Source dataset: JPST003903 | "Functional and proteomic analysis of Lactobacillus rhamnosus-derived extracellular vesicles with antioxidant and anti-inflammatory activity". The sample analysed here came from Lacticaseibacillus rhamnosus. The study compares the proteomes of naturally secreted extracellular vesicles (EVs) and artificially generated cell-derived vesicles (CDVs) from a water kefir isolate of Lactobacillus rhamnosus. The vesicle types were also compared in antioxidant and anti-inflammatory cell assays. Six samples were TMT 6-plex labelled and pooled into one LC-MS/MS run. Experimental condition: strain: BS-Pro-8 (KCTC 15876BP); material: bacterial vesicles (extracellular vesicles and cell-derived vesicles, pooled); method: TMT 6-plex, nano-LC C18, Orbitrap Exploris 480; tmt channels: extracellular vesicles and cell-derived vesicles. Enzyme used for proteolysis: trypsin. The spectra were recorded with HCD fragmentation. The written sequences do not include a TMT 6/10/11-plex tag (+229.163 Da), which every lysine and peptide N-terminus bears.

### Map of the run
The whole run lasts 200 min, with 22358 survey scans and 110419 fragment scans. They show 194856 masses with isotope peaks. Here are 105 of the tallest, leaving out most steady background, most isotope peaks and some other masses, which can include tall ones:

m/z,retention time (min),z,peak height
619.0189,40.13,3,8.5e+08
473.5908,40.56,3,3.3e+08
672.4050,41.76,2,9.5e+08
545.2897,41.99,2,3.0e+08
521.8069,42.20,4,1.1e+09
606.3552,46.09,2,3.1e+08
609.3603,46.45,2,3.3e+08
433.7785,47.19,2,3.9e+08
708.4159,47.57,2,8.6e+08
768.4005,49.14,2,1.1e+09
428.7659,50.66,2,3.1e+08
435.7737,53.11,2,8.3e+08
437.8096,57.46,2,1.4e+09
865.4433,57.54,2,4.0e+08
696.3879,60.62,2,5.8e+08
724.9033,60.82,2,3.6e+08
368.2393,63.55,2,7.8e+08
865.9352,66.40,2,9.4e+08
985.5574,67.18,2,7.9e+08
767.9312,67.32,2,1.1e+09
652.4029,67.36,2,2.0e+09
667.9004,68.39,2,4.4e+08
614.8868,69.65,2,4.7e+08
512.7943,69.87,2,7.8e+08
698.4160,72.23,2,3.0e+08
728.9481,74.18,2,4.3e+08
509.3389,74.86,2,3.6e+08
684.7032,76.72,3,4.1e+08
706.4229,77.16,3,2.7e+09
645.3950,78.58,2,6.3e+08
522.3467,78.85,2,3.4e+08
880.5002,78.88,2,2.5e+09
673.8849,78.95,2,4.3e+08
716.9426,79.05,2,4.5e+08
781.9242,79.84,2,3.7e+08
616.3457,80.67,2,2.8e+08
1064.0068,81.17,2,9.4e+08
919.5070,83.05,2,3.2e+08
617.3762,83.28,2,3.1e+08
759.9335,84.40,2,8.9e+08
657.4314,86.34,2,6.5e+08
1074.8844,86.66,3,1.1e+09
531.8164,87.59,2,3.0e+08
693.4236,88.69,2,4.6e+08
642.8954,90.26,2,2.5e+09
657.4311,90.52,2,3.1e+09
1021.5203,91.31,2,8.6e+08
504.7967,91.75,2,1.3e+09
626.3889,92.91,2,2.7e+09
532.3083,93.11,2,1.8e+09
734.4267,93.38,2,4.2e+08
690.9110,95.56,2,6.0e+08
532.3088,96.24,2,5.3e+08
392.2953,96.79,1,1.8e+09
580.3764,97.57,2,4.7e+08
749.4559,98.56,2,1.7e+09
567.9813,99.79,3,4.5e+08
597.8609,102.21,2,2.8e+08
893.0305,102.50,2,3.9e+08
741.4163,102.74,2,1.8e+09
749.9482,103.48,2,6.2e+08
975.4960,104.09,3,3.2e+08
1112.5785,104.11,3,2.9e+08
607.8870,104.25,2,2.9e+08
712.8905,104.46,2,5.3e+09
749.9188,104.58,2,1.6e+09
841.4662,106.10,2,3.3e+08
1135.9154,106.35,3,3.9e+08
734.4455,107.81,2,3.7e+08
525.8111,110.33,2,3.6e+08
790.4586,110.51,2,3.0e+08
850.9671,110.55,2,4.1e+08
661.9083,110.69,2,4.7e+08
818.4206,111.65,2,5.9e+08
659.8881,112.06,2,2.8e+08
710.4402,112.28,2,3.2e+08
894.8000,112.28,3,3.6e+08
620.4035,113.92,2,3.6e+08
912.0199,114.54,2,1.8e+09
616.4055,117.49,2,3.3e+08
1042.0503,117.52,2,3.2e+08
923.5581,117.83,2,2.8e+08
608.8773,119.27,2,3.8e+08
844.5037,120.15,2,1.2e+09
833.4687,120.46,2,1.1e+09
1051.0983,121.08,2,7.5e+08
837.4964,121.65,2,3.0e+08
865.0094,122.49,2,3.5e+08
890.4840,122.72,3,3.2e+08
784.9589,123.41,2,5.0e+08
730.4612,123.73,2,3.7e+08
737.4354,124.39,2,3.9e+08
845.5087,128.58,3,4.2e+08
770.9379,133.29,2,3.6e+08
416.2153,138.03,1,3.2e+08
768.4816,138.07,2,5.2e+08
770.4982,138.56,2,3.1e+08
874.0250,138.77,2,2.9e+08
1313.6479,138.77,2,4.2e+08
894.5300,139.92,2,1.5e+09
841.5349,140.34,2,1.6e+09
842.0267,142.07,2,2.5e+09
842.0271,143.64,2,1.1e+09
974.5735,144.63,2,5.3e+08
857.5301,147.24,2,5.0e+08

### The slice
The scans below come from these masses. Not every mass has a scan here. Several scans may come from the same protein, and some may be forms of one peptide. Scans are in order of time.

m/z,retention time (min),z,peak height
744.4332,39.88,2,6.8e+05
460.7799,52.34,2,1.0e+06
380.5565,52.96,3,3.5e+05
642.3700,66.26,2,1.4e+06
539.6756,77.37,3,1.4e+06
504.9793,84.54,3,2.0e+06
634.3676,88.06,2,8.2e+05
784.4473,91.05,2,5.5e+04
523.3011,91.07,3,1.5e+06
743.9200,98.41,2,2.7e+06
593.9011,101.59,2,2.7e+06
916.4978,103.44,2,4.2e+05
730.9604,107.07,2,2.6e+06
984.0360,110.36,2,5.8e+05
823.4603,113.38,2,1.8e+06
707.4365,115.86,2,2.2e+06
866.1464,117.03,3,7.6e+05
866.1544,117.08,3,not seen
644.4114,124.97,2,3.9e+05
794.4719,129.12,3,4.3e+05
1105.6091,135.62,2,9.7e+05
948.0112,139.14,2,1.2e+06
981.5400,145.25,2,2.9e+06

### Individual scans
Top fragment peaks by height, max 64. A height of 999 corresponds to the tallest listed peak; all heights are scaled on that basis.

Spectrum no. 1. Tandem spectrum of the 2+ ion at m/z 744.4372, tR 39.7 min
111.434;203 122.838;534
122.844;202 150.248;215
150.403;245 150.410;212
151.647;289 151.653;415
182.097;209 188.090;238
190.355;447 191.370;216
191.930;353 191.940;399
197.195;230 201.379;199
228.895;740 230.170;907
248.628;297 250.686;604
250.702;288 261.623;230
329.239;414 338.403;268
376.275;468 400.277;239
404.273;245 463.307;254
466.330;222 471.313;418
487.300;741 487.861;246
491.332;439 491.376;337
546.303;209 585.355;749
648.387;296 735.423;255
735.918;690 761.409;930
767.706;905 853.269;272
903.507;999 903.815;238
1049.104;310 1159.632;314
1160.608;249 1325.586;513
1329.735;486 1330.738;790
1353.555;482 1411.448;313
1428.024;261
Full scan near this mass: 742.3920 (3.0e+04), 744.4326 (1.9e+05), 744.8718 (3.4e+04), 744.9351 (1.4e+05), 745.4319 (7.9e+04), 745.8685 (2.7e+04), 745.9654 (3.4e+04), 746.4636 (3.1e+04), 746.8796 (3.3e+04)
Suggested sequence: VAANPASGQSK [0.99]
Protein: DNA translocase FtsK (E6L36_10500, A0AB74IDW6)
Annotation: 376.28 [y1 +K], 463.31 [y2 +S], 648.39 [y4 +GQ], 735.42 [y5 +S], 903.51 [y7 +PA], 1159.63 [y10 +AAN], 329.24 [b1 +V], 400.28 [b2 +A], 471.31 [b3 +A], 585.36 [b4 +N], 735.92 [precursor-NH3++], 230.17 [intact tag]

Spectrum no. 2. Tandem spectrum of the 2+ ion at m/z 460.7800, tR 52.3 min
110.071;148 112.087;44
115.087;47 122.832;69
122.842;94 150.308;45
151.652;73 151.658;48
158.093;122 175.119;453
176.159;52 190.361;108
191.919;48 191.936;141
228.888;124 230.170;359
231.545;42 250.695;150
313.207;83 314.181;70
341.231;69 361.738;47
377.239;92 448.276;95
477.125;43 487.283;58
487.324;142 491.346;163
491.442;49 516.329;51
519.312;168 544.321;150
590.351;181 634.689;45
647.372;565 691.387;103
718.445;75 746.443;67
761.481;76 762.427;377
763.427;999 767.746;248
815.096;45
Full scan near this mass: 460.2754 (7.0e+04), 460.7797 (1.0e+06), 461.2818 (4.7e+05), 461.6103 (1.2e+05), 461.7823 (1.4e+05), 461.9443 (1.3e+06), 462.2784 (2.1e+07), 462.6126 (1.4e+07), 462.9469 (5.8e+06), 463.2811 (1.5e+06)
Suggested sequence: FAAAGVR [0.80]
Protein: DNA translocase FtsK (E6L36_10500, A0AB74IDW6), if the peptide is right
Annotation: 175.12 [y1 +R], 544.32 [y6], 377.24 [b1 +F], 448.28 [b2 +A], 519.31 [b3 +A], 590.35 [b4 +A], 647.37 [b5 +G], 746.44 [b6 +V], 158.09 [y1-NH3], 314.18 [y3-NH3], 718.45 [a6], 112.09 [imm R-NH3], 230.17 [intact tag]

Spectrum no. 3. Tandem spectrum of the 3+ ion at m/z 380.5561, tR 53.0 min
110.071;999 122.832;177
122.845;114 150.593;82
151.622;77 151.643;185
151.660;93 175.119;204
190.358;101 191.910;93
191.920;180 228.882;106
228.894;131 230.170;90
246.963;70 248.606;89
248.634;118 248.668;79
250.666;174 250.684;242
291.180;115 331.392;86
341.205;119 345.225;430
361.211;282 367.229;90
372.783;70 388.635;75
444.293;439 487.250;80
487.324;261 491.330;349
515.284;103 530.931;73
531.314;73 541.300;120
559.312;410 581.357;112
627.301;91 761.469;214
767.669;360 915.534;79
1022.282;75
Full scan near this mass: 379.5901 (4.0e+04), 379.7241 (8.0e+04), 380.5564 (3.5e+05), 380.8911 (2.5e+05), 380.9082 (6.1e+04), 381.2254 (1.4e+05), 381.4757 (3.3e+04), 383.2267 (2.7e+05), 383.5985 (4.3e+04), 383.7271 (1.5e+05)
Suggested sequence: MPTHVGLR [0.75]
Protein: mRNA interferase (BWR10_12195, A0A0E3CLV9), if the peptide is right
Annotation: 175.12 [y1 +R], 345.23 [y3 +GL], 444.29 [y4 +V], 581.36 [y5 +H], 291.18 [y5++], 361.21 [b1 +M], 559.31 [b3 +PT], 541.30 [b3-H2O], 531.31 [a3], 110.07 [imm H], 230.17 [intact tag]

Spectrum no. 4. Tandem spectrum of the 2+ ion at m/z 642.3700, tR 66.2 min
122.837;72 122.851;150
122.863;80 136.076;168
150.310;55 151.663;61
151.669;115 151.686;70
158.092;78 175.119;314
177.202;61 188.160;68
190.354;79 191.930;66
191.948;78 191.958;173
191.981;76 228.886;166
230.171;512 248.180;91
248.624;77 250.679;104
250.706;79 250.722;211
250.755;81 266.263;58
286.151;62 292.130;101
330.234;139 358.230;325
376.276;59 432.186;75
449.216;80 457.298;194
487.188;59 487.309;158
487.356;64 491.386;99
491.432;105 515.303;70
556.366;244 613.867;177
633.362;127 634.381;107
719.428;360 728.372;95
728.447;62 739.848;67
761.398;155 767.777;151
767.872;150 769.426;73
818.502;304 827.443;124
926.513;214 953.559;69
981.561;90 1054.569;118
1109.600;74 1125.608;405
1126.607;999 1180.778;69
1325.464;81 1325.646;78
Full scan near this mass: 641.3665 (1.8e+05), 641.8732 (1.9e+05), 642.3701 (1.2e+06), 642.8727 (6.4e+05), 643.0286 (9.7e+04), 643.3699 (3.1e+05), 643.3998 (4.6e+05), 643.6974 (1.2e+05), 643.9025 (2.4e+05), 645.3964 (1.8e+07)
Suggested sequence: QVVYVYQR [0.99]
Protein: ABC transporter permease (E6L36_07190, A0A508Z8Z5)
Annotation: 175.12 [y1 +R], 728.37 [y5], 827.44 [y6 +V], 926.51 [y7 +V], 358.23 [b1 +Q], 457.30 [b2 +V], 556.37 [b3 +V], 719.43 [b4 +Y], 818.50 [b5 +V], 981.56 [b6 +Y], 158.09 [y1-NH3], 286.15 [y2-NH3], 449.22 [y3-NH3], 330.23 [a1], 633.36 [precursor-H2O++], 136.08 [imm Y], 230.17 [intact tag]

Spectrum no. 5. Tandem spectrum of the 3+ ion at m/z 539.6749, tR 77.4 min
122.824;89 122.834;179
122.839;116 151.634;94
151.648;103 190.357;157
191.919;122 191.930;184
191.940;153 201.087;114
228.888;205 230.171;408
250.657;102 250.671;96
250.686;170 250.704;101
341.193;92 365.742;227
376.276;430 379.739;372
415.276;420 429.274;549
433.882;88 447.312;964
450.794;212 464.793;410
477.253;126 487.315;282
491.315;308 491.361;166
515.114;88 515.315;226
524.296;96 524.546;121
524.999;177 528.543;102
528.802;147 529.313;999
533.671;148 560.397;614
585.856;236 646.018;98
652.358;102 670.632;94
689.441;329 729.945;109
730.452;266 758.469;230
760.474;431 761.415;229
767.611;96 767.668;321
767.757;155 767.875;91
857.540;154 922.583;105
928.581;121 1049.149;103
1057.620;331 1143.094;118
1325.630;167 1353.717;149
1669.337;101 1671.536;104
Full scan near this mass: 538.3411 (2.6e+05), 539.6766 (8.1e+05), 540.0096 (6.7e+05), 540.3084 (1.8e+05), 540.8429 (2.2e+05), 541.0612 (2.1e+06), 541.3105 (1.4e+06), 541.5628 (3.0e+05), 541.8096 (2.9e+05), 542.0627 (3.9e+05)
Suggested sequence: RVTTAVAELAK [0.99]
Protein: ABC transporter permease (E6L36_07190, A0A508Z8Z5)
Annotation: 376.28 [y1 +K], 447.31 [y2 +A], 560.40 [y3 +L], 689.44 [y4 +E], 760.47 [y5 +A], 758.47 [b5], 379.74 [b5++], 857.54 [b6 +V], 429.27 [b6++], 928.58 [b7 +A], 464.79 [b7++], 1057.62 [b8 +E], 529.31 [b8++], 585.86 [b9++ +L], 533.67 [precursor-H2O+++], 201.09 [internal AE], 230.17 [intact tag]

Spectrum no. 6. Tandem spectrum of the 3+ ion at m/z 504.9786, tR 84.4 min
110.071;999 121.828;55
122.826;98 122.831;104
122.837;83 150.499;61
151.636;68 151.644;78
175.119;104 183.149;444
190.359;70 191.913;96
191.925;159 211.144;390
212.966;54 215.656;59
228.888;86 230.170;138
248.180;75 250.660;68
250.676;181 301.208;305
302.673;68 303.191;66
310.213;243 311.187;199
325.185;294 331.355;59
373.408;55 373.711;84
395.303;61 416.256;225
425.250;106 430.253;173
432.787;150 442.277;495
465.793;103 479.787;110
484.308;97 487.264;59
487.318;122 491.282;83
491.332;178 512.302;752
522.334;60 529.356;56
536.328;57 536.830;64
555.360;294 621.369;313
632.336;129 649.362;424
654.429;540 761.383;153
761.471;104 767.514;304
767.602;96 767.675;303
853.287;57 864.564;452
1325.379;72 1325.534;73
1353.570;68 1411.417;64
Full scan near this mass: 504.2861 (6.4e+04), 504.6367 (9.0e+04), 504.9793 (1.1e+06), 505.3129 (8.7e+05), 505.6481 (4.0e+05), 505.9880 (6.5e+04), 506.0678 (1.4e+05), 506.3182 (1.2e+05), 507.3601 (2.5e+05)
Suggested sequence: APNHPLVLPLGR [0.99]
Protein: DNA translocase FtsK (E6L36_10500, A0AB74IDW6)
Annotation: 175.12 [y1 +R], 442.28 [y4 +PLG], 555.36 [y5 +L], 654.43 [y6 +V], 767.51 [y7 +L], 864.56 [y8 +P], 432.79 [y8++], 301.21 [b1 +A], 512.30 [b3 +PN], 649.36 [b4 +H], 325.19 [b4++], 373.71 [b5++ +P], 430.25 [b6++ +L], 479.79 [b7++ +V], 536.33 [b8++ +L], 425.25 [y4-NH3], 632.34 [b4-NH3], 484.31 [a3], 621.37 [a4], 183.15 [internal PL-CO], 211.14 [internal PL], 310.21 [internal PLV], 110.07 [imm H], 230.17 [intact tag], 536.83 [b8++ isotope]

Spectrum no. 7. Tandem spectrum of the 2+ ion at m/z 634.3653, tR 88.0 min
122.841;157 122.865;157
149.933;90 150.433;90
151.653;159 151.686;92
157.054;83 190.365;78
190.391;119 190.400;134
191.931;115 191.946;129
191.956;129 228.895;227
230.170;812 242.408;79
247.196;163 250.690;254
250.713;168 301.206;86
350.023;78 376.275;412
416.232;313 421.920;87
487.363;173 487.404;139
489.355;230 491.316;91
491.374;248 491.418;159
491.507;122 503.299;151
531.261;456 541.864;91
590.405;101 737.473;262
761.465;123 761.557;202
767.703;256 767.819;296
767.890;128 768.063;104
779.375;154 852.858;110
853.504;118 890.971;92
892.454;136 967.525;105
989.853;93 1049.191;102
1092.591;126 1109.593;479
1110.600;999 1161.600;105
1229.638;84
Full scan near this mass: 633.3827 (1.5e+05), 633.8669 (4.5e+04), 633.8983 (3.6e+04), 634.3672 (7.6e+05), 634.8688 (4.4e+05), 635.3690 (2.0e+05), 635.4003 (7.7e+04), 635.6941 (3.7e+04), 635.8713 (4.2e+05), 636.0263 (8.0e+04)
Suggested sequence: ADDFTIK [0.90]
Protein: DNA translocase FtsK (E6L36_10500, A0AB74IDW6)
Annotation: 376.28 [y1 +K], 489.36 [y2 +I], 590.41 [y3 +T], 737.47 [y4 +F], 967.53 [y6 +DD], 301.21 [b1 +A], 416.23 [b2 +D], 531.26 [b3 +D], 779.38 [b5 +FT], 892.45 [b6 +I], 230.17 [intact tag]

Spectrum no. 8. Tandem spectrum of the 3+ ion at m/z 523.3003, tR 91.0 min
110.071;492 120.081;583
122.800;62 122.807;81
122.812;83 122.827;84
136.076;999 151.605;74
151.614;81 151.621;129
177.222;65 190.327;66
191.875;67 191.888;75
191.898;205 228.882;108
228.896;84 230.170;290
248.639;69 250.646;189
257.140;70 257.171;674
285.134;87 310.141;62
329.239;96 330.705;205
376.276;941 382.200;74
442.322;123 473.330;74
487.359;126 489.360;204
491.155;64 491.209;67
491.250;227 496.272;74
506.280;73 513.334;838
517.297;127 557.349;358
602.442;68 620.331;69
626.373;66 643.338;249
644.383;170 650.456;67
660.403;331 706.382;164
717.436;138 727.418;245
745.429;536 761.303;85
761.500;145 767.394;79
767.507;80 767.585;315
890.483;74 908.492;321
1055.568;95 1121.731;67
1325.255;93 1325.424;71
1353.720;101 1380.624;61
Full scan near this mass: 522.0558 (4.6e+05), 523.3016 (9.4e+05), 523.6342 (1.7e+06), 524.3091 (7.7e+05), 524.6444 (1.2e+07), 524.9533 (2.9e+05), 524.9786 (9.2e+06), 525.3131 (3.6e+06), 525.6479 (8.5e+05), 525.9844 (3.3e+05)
Suggested sequence: VIDSTYFHK [0.99]
Protein: Uncharacterized protein (HWN39_04995, A0A0J6TQV5)
Annotation: 376.28 [y1 +K], 513.33 [y2 +H], 257.17 [y2++], 660.40 [y3 +F], 330.71 [y3++], 506.28 [y6++ +STY], 620.33 [y8++ +ID], 329.24 [b1 +V], 442.32 [b2 +I], 557.35 [b3 +D], 644.38 [b4 +S], 745.43 [b5 +T], 908.49 [b6 +Y], 1055.57 [b7 +F], 626.37 [b4-H2O], 727.42 [b5-H2O], 890.48 [b6-H2O], 717.44 [a5], 517.30 [precursor-H2O+++], 257.14 [internal FH-CO], 285.13 [internal FH], 110.07 [imm H], 120.08 [imm F], 136.08 [imm Y], 230.17 [intact tag]

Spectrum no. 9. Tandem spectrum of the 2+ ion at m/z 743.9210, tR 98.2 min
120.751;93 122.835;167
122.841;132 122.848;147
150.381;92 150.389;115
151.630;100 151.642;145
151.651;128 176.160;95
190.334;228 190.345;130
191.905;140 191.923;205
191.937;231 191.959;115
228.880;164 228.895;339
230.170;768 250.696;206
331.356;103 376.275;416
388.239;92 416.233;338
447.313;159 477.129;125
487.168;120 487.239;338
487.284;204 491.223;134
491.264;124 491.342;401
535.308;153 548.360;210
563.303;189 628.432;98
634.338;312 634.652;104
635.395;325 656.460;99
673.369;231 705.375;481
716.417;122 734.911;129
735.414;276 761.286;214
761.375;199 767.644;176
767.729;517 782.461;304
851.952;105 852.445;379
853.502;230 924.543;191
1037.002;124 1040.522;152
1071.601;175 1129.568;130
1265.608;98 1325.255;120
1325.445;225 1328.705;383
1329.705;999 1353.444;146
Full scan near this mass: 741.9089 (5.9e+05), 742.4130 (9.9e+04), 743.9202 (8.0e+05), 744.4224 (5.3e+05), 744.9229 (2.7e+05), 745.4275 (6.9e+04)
Suggested sequence: GEFAAFSTAK [0.99]
Protein: Uncharacterized protein (HWN39_04995, A0A0J6TQV5)
Annotation: 376.28 [y1 +K], 447.31 [y2 +A], 548.36 [y3 +T], 635.40 [y4 +S], 782.46 [y5 +F], 853.50 [y6 +A], 924.54 [y7 +A], 1071.60 [y8 +F], 416.23 [b2 +GE], 563.30 [b3 +F], 634.34 [b4 +A], 705.38 [b5 +A], 852.45 [b6 +F], 1040.52 [b8 +ST], 388.24 [a2], 535.31 [a3], 734.91 [precursor-H2O++], 735.41 [precursor-NH3++], 230.17 [intact tag]

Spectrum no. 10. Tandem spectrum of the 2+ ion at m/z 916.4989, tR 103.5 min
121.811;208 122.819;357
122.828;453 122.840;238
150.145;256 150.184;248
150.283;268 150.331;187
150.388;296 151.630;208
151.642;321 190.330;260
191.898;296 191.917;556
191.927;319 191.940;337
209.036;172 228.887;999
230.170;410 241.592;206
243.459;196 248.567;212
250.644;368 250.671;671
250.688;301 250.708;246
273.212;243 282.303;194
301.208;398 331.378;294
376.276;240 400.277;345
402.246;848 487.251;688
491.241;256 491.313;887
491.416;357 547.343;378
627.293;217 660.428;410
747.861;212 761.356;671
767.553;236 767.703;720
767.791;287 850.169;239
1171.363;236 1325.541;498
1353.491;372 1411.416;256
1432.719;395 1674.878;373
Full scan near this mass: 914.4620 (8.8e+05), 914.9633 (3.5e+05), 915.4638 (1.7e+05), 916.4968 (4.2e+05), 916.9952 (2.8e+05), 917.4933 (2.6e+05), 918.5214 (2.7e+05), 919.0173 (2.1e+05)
Suggested sequence: AVFLNASPNTAN[Deamidated]GGLR [0.55]
Protein: ABC transporter permease (E6L36_07190, A0A508Z8Z5), if the peptide is right
Annotation: 402.25 [y4], 1432.72 [y14], 301.21 [b1 +A], 400.28 [b2 +V], 547.34 [b3 +F], 660.43 [b4 +L], 273.21 [a1], 230.17 [intact tag]

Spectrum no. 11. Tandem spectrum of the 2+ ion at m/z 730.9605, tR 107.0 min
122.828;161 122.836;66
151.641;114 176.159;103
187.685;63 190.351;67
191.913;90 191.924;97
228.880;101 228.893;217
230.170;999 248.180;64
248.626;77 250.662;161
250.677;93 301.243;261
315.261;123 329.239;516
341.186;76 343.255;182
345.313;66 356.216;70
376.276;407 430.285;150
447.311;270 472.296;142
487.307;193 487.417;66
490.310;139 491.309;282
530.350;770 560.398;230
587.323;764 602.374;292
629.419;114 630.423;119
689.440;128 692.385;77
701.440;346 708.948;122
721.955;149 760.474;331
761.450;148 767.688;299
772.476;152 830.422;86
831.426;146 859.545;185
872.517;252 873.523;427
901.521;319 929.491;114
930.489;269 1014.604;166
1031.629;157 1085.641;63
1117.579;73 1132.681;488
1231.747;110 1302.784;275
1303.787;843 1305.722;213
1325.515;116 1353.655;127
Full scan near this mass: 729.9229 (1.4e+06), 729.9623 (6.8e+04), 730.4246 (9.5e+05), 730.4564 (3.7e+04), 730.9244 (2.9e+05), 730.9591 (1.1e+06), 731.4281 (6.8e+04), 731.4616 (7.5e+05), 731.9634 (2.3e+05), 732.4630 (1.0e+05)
Compared with scan 5, this peptide measures about 156.10 Da lighter. The peaks in common include scan 5's y1, y2, y3, y4 and y5. Moved by the same mass: scan 5's b5 to 602.37 (b4 here), b6 to 701.44 (b5 here), b7 to 772.48 (b6 here), b8 to 901.52 (b7 here).
Suggested sequence: VTTAVAELAK [0.99]
Protein: ABC transporter permease (E6L36_07190, A0A508Z8Z5)
Annotation: 376.28 [y1 +K], 447.31 [y2 +A], 560.40 [y3 +L], 689.44 [y4 +E], 760.47 [y5 +A], 859.55 [y6 +V], 1031.63 [y8 +TA], 1132.68 [y9 +T], 329.24 [b1 +V], 430.29 [b2 +T], 602.37 [b4 +TA], 701.44 [b5 +V], 772.48 [b6 +A], 901.52 [b7 +E], 1014.60 [b8 +L], 1085.64 [b9 +A], 301.24 [a1], 873.52 [a7], 721.96 [precursor-H2O++], 230.17 [intact tag]

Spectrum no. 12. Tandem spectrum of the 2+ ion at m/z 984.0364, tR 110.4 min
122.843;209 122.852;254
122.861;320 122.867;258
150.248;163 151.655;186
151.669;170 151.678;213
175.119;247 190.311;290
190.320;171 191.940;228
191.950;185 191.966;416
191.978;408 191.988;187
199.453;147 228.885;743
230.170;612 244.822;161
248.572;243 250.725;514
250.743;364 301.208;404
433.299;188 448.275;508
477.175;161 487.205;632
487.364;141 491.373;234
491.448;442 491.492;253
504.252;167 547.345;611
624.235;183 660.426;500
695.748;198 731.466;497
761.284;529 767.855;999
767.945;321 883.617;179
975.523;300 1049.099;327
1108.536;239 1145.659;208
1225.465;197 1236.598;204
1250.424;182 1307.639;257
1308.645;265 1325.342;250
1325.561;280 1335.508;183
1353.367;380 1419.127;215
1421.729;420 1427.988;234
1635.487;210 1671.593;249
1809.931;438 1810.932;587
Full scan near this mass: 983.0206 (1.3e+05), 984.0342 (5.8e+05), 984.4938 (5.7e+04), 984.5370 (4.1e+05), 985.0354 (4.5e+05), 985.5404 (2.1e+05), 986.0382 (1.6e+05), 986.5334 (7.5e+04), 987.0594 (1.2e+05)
Suggested sequence: AFVIAQQSASTSMLQR [0.99]
Protein: DNA translocase FtsK (E6L36_10500, A0AB74IDW6)
Annotation: 175.12 [y1 +R], 1108.54 [y10], 1236.60 [y11 +Q], 1307.64 [y12 +A], 301.21 [b1 +A], 448.28 [b2 +F], 547.35 [b3 +V], 660.43 [b4 +I], 731.47 [b5 +A], 1145.66 [b9], 975.52 [precursor-NH3++], 230.17 [intact tag], 1308.65 [y12 isotope]

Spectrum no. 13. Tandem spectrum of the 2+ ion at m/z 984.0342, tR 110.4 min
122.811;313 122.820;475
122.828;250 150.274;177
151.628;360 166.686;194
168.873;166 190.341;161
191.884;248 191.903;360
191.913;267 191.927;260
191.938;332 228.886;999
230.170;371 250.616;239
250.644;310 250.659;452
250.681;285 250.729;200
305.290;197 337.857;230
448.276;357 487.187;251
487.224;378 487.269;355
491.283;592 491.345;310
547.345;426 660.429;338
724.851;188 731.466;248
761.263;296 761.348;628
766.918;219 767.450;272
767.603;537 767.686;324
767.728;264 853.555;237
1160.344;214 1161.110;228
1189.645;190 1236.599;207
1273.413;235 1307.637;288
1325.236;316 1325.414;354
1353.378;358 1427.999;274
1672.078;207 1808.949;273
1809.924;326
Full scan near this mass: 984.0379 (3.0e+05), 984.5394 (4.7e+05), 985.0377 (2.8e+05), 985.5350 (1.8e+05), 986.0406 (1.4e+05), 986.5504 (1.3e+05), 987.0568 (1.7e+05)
Same precursor as scan 12 and at about the same time. The peaks in common include scan 12's b2, b3, b4, b5, y11 and y12.
Suggested sequence: AFVIAQQSASTSMLQR [0.90]
Protein: DNA translocase FtsK (E6L36_10500, A0AB74IDW6)
Annotation: 1236.60 [y11], 1307.64 [y12 +A], 448.28 [b2 +AF], 547.35 [b3 +V], 660.43 [b4 +I], 731.47 [b5 +A], 230.17 [intact tag]

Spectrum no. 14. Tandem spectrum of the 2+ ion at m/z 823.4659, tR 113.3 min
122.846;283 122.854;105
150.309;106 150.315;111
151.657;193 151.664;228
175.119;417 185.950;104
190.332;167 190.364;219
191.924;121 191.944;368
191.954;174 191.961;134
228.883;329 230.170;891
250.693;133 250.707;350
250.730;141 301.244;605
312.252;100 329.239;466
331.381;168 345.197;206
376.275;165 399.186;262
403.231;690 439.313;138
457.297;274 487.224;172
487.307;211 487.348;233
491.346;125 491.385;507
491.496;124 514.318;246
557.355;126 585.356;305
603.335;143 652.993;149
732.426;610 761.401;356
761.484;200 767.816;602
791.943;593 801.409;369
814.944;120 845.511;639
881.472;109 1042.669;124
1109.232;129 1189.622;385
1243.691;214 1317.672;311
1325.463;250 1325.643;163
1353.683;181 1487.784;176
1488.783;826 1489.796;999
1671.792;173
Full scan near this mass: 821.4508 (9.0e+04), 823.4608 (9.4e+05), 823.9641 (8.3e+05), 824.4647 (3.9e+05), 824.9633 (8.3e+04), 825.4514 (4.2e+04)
Suggested sequence: VQGAFIPSVDVER [0.90]
Protein: DNA translocase FtsK (E6L36_10500, A0AB74IDW6)
Annotation: 175.12 [y1 +R], 403.23 [y3 +VE], 801.41 [y7], 1189.62 [y11], 1317.67 [y12 +Q], 329.24 [b1 +V], 457.30 [b2 +Q], 514.32 [b3 +G], 585.36 [b4 +A], 732.43 [b5 +F], 845.51 [b6 +I], 1243.69 [b10], 301.24 [a1], 814.94 [precursor-NH3++], 399.19 [internal PSVD], 230.17 [intact tag]

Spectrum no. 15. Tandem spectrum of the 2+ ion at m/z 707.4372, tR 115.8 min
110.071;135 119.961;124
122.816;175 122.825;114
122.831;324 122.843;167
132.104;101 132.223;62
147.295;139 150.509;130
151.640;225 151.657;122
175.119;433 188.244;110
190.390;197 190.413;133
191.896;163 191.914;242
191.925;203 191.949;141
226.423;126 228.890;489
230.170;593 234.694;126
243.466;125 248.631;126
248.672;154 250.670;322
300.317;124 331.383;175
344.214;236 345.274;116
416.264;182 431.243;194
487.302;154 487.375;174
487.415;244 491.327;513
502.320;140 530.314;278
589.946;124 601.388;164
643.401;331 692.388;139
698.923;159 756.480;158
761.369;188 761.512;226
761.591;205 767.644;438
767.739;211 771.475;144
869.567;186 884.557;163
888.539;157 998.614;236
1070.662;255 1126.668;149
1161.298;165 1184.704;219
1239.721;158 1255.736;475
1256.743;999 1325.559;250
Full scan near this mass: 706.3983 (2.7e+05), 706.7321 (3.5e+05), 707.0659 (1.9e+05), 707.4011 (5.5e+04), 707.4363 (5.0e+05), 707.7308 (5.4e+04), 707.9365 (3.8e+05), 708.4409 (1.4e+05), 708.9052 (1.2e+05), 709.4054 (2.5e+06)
Suggested sequence: NSVILLEQIR [0.99]
Protein: mRNA interferase (BWR10_12195, A0A0E3CLV9)
Annotation: 175.12 [y1 +R], 416.26 [y3 +QI], 771.48 [y6 +LLE], 884.56 [y7 +I], 1070.66 [y9 +SV], 344.21 [b1 +N], 431.24 [b2 +S], 530.31 [b3 +V], 643.40 [b4 +I], 756.48 [b5 +L], 869.57 [b6 +L], 998.61 [b7 +E], 1126.67 [b8 +Q], 502.32 [a3], 698.92 [precursor-NH3++], 230.17 [intact tag]

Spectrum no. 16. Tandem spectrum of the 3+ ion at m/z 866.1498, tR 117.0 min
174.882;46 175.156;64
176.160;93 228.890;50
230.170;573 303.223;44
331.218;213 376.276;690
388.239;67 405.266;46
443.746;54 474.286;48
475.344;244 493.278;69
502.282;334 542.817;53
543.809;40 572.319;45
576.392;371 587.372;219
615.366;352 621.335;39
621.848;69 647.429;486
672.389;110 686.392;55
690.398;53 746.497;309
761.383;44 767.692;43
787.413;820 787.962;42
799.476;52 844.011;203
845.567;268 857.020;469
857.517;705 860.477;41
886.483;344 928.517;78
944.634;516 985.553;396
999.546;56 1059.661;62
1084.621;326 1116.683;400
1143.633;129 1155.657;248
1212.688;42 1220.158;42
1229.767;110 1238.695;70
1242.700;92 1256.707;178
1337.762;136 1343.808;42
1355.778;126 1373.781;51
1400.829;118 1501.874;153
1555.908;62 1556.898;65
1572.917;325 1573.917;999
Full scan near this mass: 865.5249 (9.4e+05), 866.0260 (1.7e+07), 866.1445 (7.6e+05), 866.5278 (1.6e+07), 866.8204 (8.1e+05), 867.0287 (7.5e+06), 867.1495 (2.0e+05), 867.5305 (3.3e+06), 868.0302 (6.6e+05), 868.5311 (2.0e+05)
Suggested sequence: LIDDLEANQIVGPSEGSKPR [0.90]
Protein: DNA translocase FtsK (E6L36_10500, A0AB74IDW6)
Annotation: 543.81 [y8++], 1143.63 [y9 +G], 572.32 [y9++], 1242.70 [y10 +V], 621.85 [y10++], 1355.78 [y11 +I], 686.39 [b4], 799.48 [b5 +L], 928.52 [b6 +E], 1337.76 [y11-H2O], 860.48 [precursor-NH3+++], 230.17 [intact tag]
Probably co-isolated: TGNIGDVVVATVK (2+), giving 376.28 [y1], 388.24 [b2], 475.34 [y2], 502.28 [b3], 576.39 [y3], 615.37 [b4], 647.43 [y4], 672.39 [b5], 746.50 [y5], 787.41 [b6], 845.57 [y6], 886.48 [b7], 944.63 [y7], 985.55 [b8], 1059.66 [y8], 1084.62 [b9], 1116.68 [y9], 1155.66 [b10], 1229.77 [y10], 1256.71 [b11], 1343.81 [y11], 1400.83 [y12]

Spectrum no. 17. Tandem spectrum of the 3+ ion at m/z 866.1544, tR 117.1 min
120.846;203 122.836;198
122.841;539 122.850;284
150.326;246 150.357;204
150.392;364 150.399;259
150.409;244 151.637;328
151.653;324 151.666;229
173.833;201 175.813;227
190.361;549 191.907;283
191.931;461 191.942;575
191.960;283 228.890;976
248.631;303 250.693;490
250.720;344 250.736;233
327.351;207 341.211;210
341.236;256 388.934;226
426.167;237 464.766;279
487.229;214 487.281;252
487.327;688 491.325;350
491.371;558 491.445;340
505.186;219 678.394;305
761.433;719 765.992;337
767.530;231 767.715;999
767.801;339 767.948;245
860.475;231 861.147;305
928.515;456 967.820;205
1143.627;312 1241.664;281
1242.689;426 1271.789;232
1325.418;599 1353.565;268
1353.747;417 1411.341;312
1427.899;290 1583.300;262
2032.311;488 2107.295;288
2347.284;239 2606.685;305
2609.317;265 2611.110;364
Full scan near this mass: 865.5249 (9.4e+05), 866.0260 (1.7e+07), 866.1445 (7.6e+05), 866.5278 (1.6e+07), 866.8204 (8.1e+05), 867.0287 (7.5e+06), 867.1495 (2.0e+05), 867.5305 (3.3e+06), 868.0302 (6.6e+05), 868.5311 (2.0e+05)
Same precursor as scan 16 and at about the same time. Recurring here: that scan's b6, y9 and y10.
Suggested sequence: LIDDLEANQIVGPSEGSKPR [0.60]
Protein: DNA translocase FtsK (E6L36_10500, A0AB74IDW6), if the peptide is right
Annotation: 1143.63 [y9], 1242.69 [y10 +V], 678.39 [y11++ +I], 928.52 [b6], 1241.66 [b9 +ANQ], 860.48 [precursor-NH3+++]

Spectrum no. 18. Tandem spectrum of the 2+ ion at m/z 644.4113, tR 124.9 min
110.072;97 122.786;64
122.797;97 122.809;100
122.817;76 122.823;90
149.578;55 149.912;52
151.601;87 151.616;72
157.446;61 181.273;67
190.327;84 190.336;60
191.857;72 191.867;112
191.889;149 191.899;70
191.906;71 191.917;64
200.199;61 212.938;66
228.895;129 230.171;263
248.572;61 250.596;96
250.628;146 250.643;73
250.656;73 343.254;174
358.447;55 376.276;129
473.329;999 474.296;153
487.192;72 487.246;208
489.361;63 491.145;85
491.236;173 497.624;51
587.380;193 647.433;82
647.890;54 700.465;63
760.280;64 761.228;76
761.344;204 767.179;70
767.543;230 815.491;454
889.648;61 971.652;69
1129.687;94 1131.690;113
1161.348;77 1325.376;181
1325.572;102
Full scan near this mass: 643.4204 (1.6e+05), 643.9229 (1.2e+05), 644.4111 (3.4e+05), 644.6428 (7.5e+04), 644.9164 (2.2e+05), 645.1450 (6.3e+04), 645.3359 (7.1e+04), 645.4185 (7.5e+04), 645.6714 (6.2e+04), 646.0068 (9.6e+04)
Suggested sequence: LMLIDPK [0.85]
Protein: DNA translocase FtsK (E6L36_10500, A0AB74IDW6)
Annotation: 376.28 [y1 +K], 473.33 [y2 +P], 343.25 [b1 +L], 474.30 [b2 +M], 587.38 [b3 +L], 700.47 [b4 +I], 815.49 [b5 +D], 230.17 [intact tag]

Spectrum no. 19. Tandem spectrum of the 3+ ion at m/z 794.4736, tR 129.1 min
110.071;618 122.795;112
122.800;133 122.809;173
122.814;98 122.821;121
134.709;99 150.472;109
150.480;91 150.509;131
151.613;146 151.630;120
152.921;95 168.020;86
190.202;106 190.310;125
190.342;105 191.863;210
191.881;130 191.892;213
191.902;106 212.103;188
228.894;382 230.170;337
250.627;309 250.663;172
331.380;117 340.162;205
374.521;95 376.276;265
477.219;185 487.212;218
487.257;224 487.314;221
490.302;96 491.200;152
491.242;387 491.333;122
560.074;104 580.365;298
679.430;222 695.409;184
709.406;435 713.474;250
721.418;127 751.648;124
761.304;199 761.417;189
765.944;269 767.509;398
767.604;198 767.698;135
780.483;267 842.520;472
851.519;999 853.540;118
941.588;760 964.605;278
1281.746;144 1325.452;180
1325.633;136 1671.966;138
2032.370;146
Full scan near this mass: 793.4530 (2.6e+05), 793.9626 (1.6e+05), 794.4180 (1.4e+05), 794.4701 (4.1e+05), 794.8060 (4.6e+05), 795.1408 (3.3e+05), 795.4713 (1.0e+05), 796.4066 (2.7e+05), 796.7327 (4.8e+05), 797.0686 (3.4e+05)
Suggested sequence: SLIGIEVPNQHIATVGFK [0.99]
Protein: DNA translocase FtsK (E6L36_10500, A0AB74IDW6)
Annotation: 376.28 [y1 +K], 580.37 [y3 +GF], 679.43 [y4 +V], 780.48 [y5 +T], 851.52 [y6 +A], 964.61 [y7 +I], 713.47 [b5], 842.52 [b6 +E], 941.59 [b7 +V], 709.41 [b11++], 765.94 [b12++ +I], 340.16 [internal PNQ], 477.22 [internal PNQH], 110.07 [imm H], 230.17 [intact tag]

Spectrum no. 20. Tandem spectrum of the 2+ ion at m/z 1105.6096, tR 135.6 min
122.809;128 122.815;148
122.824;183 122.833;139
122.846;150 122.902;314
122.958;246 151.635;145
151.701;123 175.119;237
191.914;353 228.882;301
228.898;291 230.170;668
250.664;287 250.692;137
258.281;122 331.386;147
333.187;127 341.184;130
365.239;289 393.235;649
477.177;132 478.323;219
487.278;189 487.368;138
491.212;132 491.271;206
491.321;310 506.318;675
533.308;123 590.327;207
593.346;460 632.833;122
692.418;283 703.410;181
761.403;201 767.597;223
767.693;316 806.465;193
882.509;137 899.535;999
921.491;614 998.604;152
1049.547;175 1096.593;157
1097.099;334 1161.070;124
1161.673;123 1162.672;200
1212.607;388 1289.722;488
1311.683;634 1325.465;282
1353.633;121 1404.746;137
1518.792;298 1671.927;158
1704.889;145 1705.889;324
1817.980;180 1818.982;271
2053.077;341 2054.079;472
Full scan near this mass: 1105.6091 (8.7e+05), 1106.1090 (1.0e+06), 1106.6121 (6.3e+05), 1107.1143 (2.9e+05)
Suggested sequence: YLSVNDQYVPVLGTVGTR [0.99]
Protein: ABC transporter permease (E6L36_07190, A0A508Z8Z5)
Annotation: 175.12 [y1 +R], 333.19 [y3 +GT], 533.31 [y5 +TV], 590.33 [y6 +G], 703.41 [y7 +L], 899.54 [y9 +PV], 998.60 [y10 +V], 1161.67 [y11 +Y], 1289.72 [y12 +Q], 1404.75 [y13 +D], 1518.79 [y14 +N], 1704.89 [y16 +SV], 1817.98 [y17 +L], 393.24 [b1 +Y], 506.32 [b2 +L], 593.35 [b3 +S], 692.42 [b4 +V], 806.47 [b5 +N], 921.49 [b6 +D], 1049.55 [b7 +Q], 1212.61 [b8 +Y], 1311.68 [b9 +V], 882.51 [y9-NH3], 365.24 [a1], 478.32 [a2], 1096.59 [precursor-H2O++], 1097.10 [precursor-NH3++], 230.17 [intact tag], 1818.98 [y17 isotope]

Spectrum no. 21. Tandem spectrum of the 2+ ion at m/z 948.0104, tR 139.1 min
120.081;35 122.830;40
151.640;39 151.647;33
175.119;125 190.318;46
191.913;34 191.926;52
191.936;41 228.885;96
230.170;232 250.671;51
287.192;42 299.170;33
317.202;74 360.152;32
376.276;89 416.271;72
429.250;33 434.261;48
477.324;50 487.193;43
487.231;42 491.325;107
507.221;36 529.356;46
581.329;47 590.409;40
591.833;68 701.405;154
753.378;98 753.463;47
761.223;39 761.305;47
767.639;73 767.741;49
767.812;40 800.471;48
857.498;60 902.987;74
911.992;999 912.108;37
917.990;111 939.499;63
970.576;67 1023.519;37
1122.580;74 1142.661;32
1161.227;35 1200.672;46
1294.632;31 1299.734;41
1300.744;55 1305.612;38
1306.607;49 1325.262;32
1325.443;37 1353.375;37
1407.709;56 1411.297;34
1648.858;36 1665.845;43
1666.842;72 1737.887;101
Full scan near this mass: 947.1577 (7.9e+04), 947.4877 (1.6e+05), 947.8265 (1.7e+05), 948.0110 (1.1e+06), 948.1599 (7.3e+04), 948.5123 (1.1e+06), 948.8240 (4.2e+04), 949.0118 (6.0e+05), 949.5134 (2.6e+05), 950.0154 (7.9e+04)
Suggested sequence: GFFGDNFQYLTK [0.90]
Protein: Uncharacterized protein (HWN39_04995, A0A0J6TQV5)
Annotation: 376.28 [y1 +K], 477.32 [y2 +T], 590.41 [y3 +L], 287.19 [b1 +G], 434.26 [b2 +F], 581.33 [b3 +F], 753.38 [b5 +GD], 1305.61 [b9], 939.50 [precursor-NH3++], 120.08 [imm F], 230.17 [intact tag], 1306.61 [b9 isotope]

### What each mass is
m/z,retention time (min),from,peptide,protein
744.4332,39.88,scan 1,VAANPASGQSK,DNA translocase FtsK (A0AB74IDW6)
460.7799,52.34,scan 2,FAAAGVR (uncertain),"DNA translocase FtsK (A0AB74IDW6), if the peptide is right"
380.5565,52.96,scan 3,MPTHVGLR (uncertain),"mRNA interferase (A0A0E3CLV9), if the peptide is right"
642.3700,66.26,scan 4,QVVYVYQR,ABC transporter permease (A0A508Z8Z5)
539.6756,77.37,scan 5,RVTTAVAELAK,ABC transporter permease (A0A508Z8Z5)
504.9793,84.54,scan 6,APNHPLVLPLGR,DNA translocase FtsK (A0AB74IDW6)
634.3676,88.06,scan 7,ADDFTIK,DNA translocase FtsK (A0AB74IDW6)
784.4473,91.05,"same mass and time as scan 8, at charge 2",VIDSTYFHK,Uncharacterized protein (A0A0J6TQV5)
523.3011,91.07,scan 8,VIDSTYFHK,Uncharacterized protein (A0A0J6TQV5)
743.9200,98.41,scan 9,GEFAAFSTAK,Uncharacterized protein (A0A0J6TQV5)
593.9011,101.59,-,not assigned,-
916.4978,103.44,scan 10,AVFLNASPNTAN[Deamidated]GGLR (uncertain),"ABC transporter permease (A0A508Z8Z5), if the peptide is right"
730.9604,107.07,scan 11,VTTAVAELAK,ABC transporter permease (A0A508Z8Z5)
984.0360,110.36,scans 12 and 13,AFVIAQQSASTSMLQR,DNA translocase FtsK (A0AB74IDW6)
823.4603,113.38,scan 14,VQGAFIPSVDVER,DNA translocase FtsK (A0AB74IDW6)
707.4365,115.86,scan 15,NSVILLEQIR,mRNA interferase (A0A0E3CLV9)
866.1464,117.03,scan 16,LIDDLEANQIVGPSEGSKPR,DNA translocase FtsK (A0AB74IDW6)
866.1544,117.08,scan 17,LIDDLEANQIVGPSEGSKPR (uncertain),"DNA translocase FtsK (A0AB74IDW6), if the peptide is right"
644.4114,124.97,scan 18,LMLIDPK,DNA translocase FtsK (A0AB74IDW6)
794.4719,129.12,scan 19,SLIGIEVPNQHIATVGFK,DNA translocase FtsK (A0AB74IDW6)
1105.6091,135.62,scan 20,YLSVNDQYVPVLGTVGTR,ABC transporter permease (A0A508Z8Z5)
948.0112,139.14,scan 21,GFFGDNFQYLTK,Uncharacterized protein (A0A0J6TQV5)
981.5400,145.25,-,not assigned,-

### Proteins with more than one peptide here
- Scans 1, 6, 7, 12, 13, 14, 16, 18 and 19: 8 peptides of DNA translocase FtsK (E6L36_10500, A0AB74IDW6). These scans cover residues 242-248, 391-408, 417-428, 477-483, 540-550, 655-667, 708-723 and 735-754 of its 766 residues. Scans 2 and 17 may belong here too.
- Scans 4, 5, 11 and 20: 4 peptides of ABC transporter permease (E6L36_07190, A0A508Z8Z5). These scans cover residues 53-63, 77-84 and 129-146 of its 318 residues. Scan 10 may belong here too.
- Scans 8, 9 and 21: 3 peptides of Uncharacterized protein (HWN39_04995, A0A0J6TQV5). These scans cover residues 13-22, 40-51 and 85-93 of its 108 residues.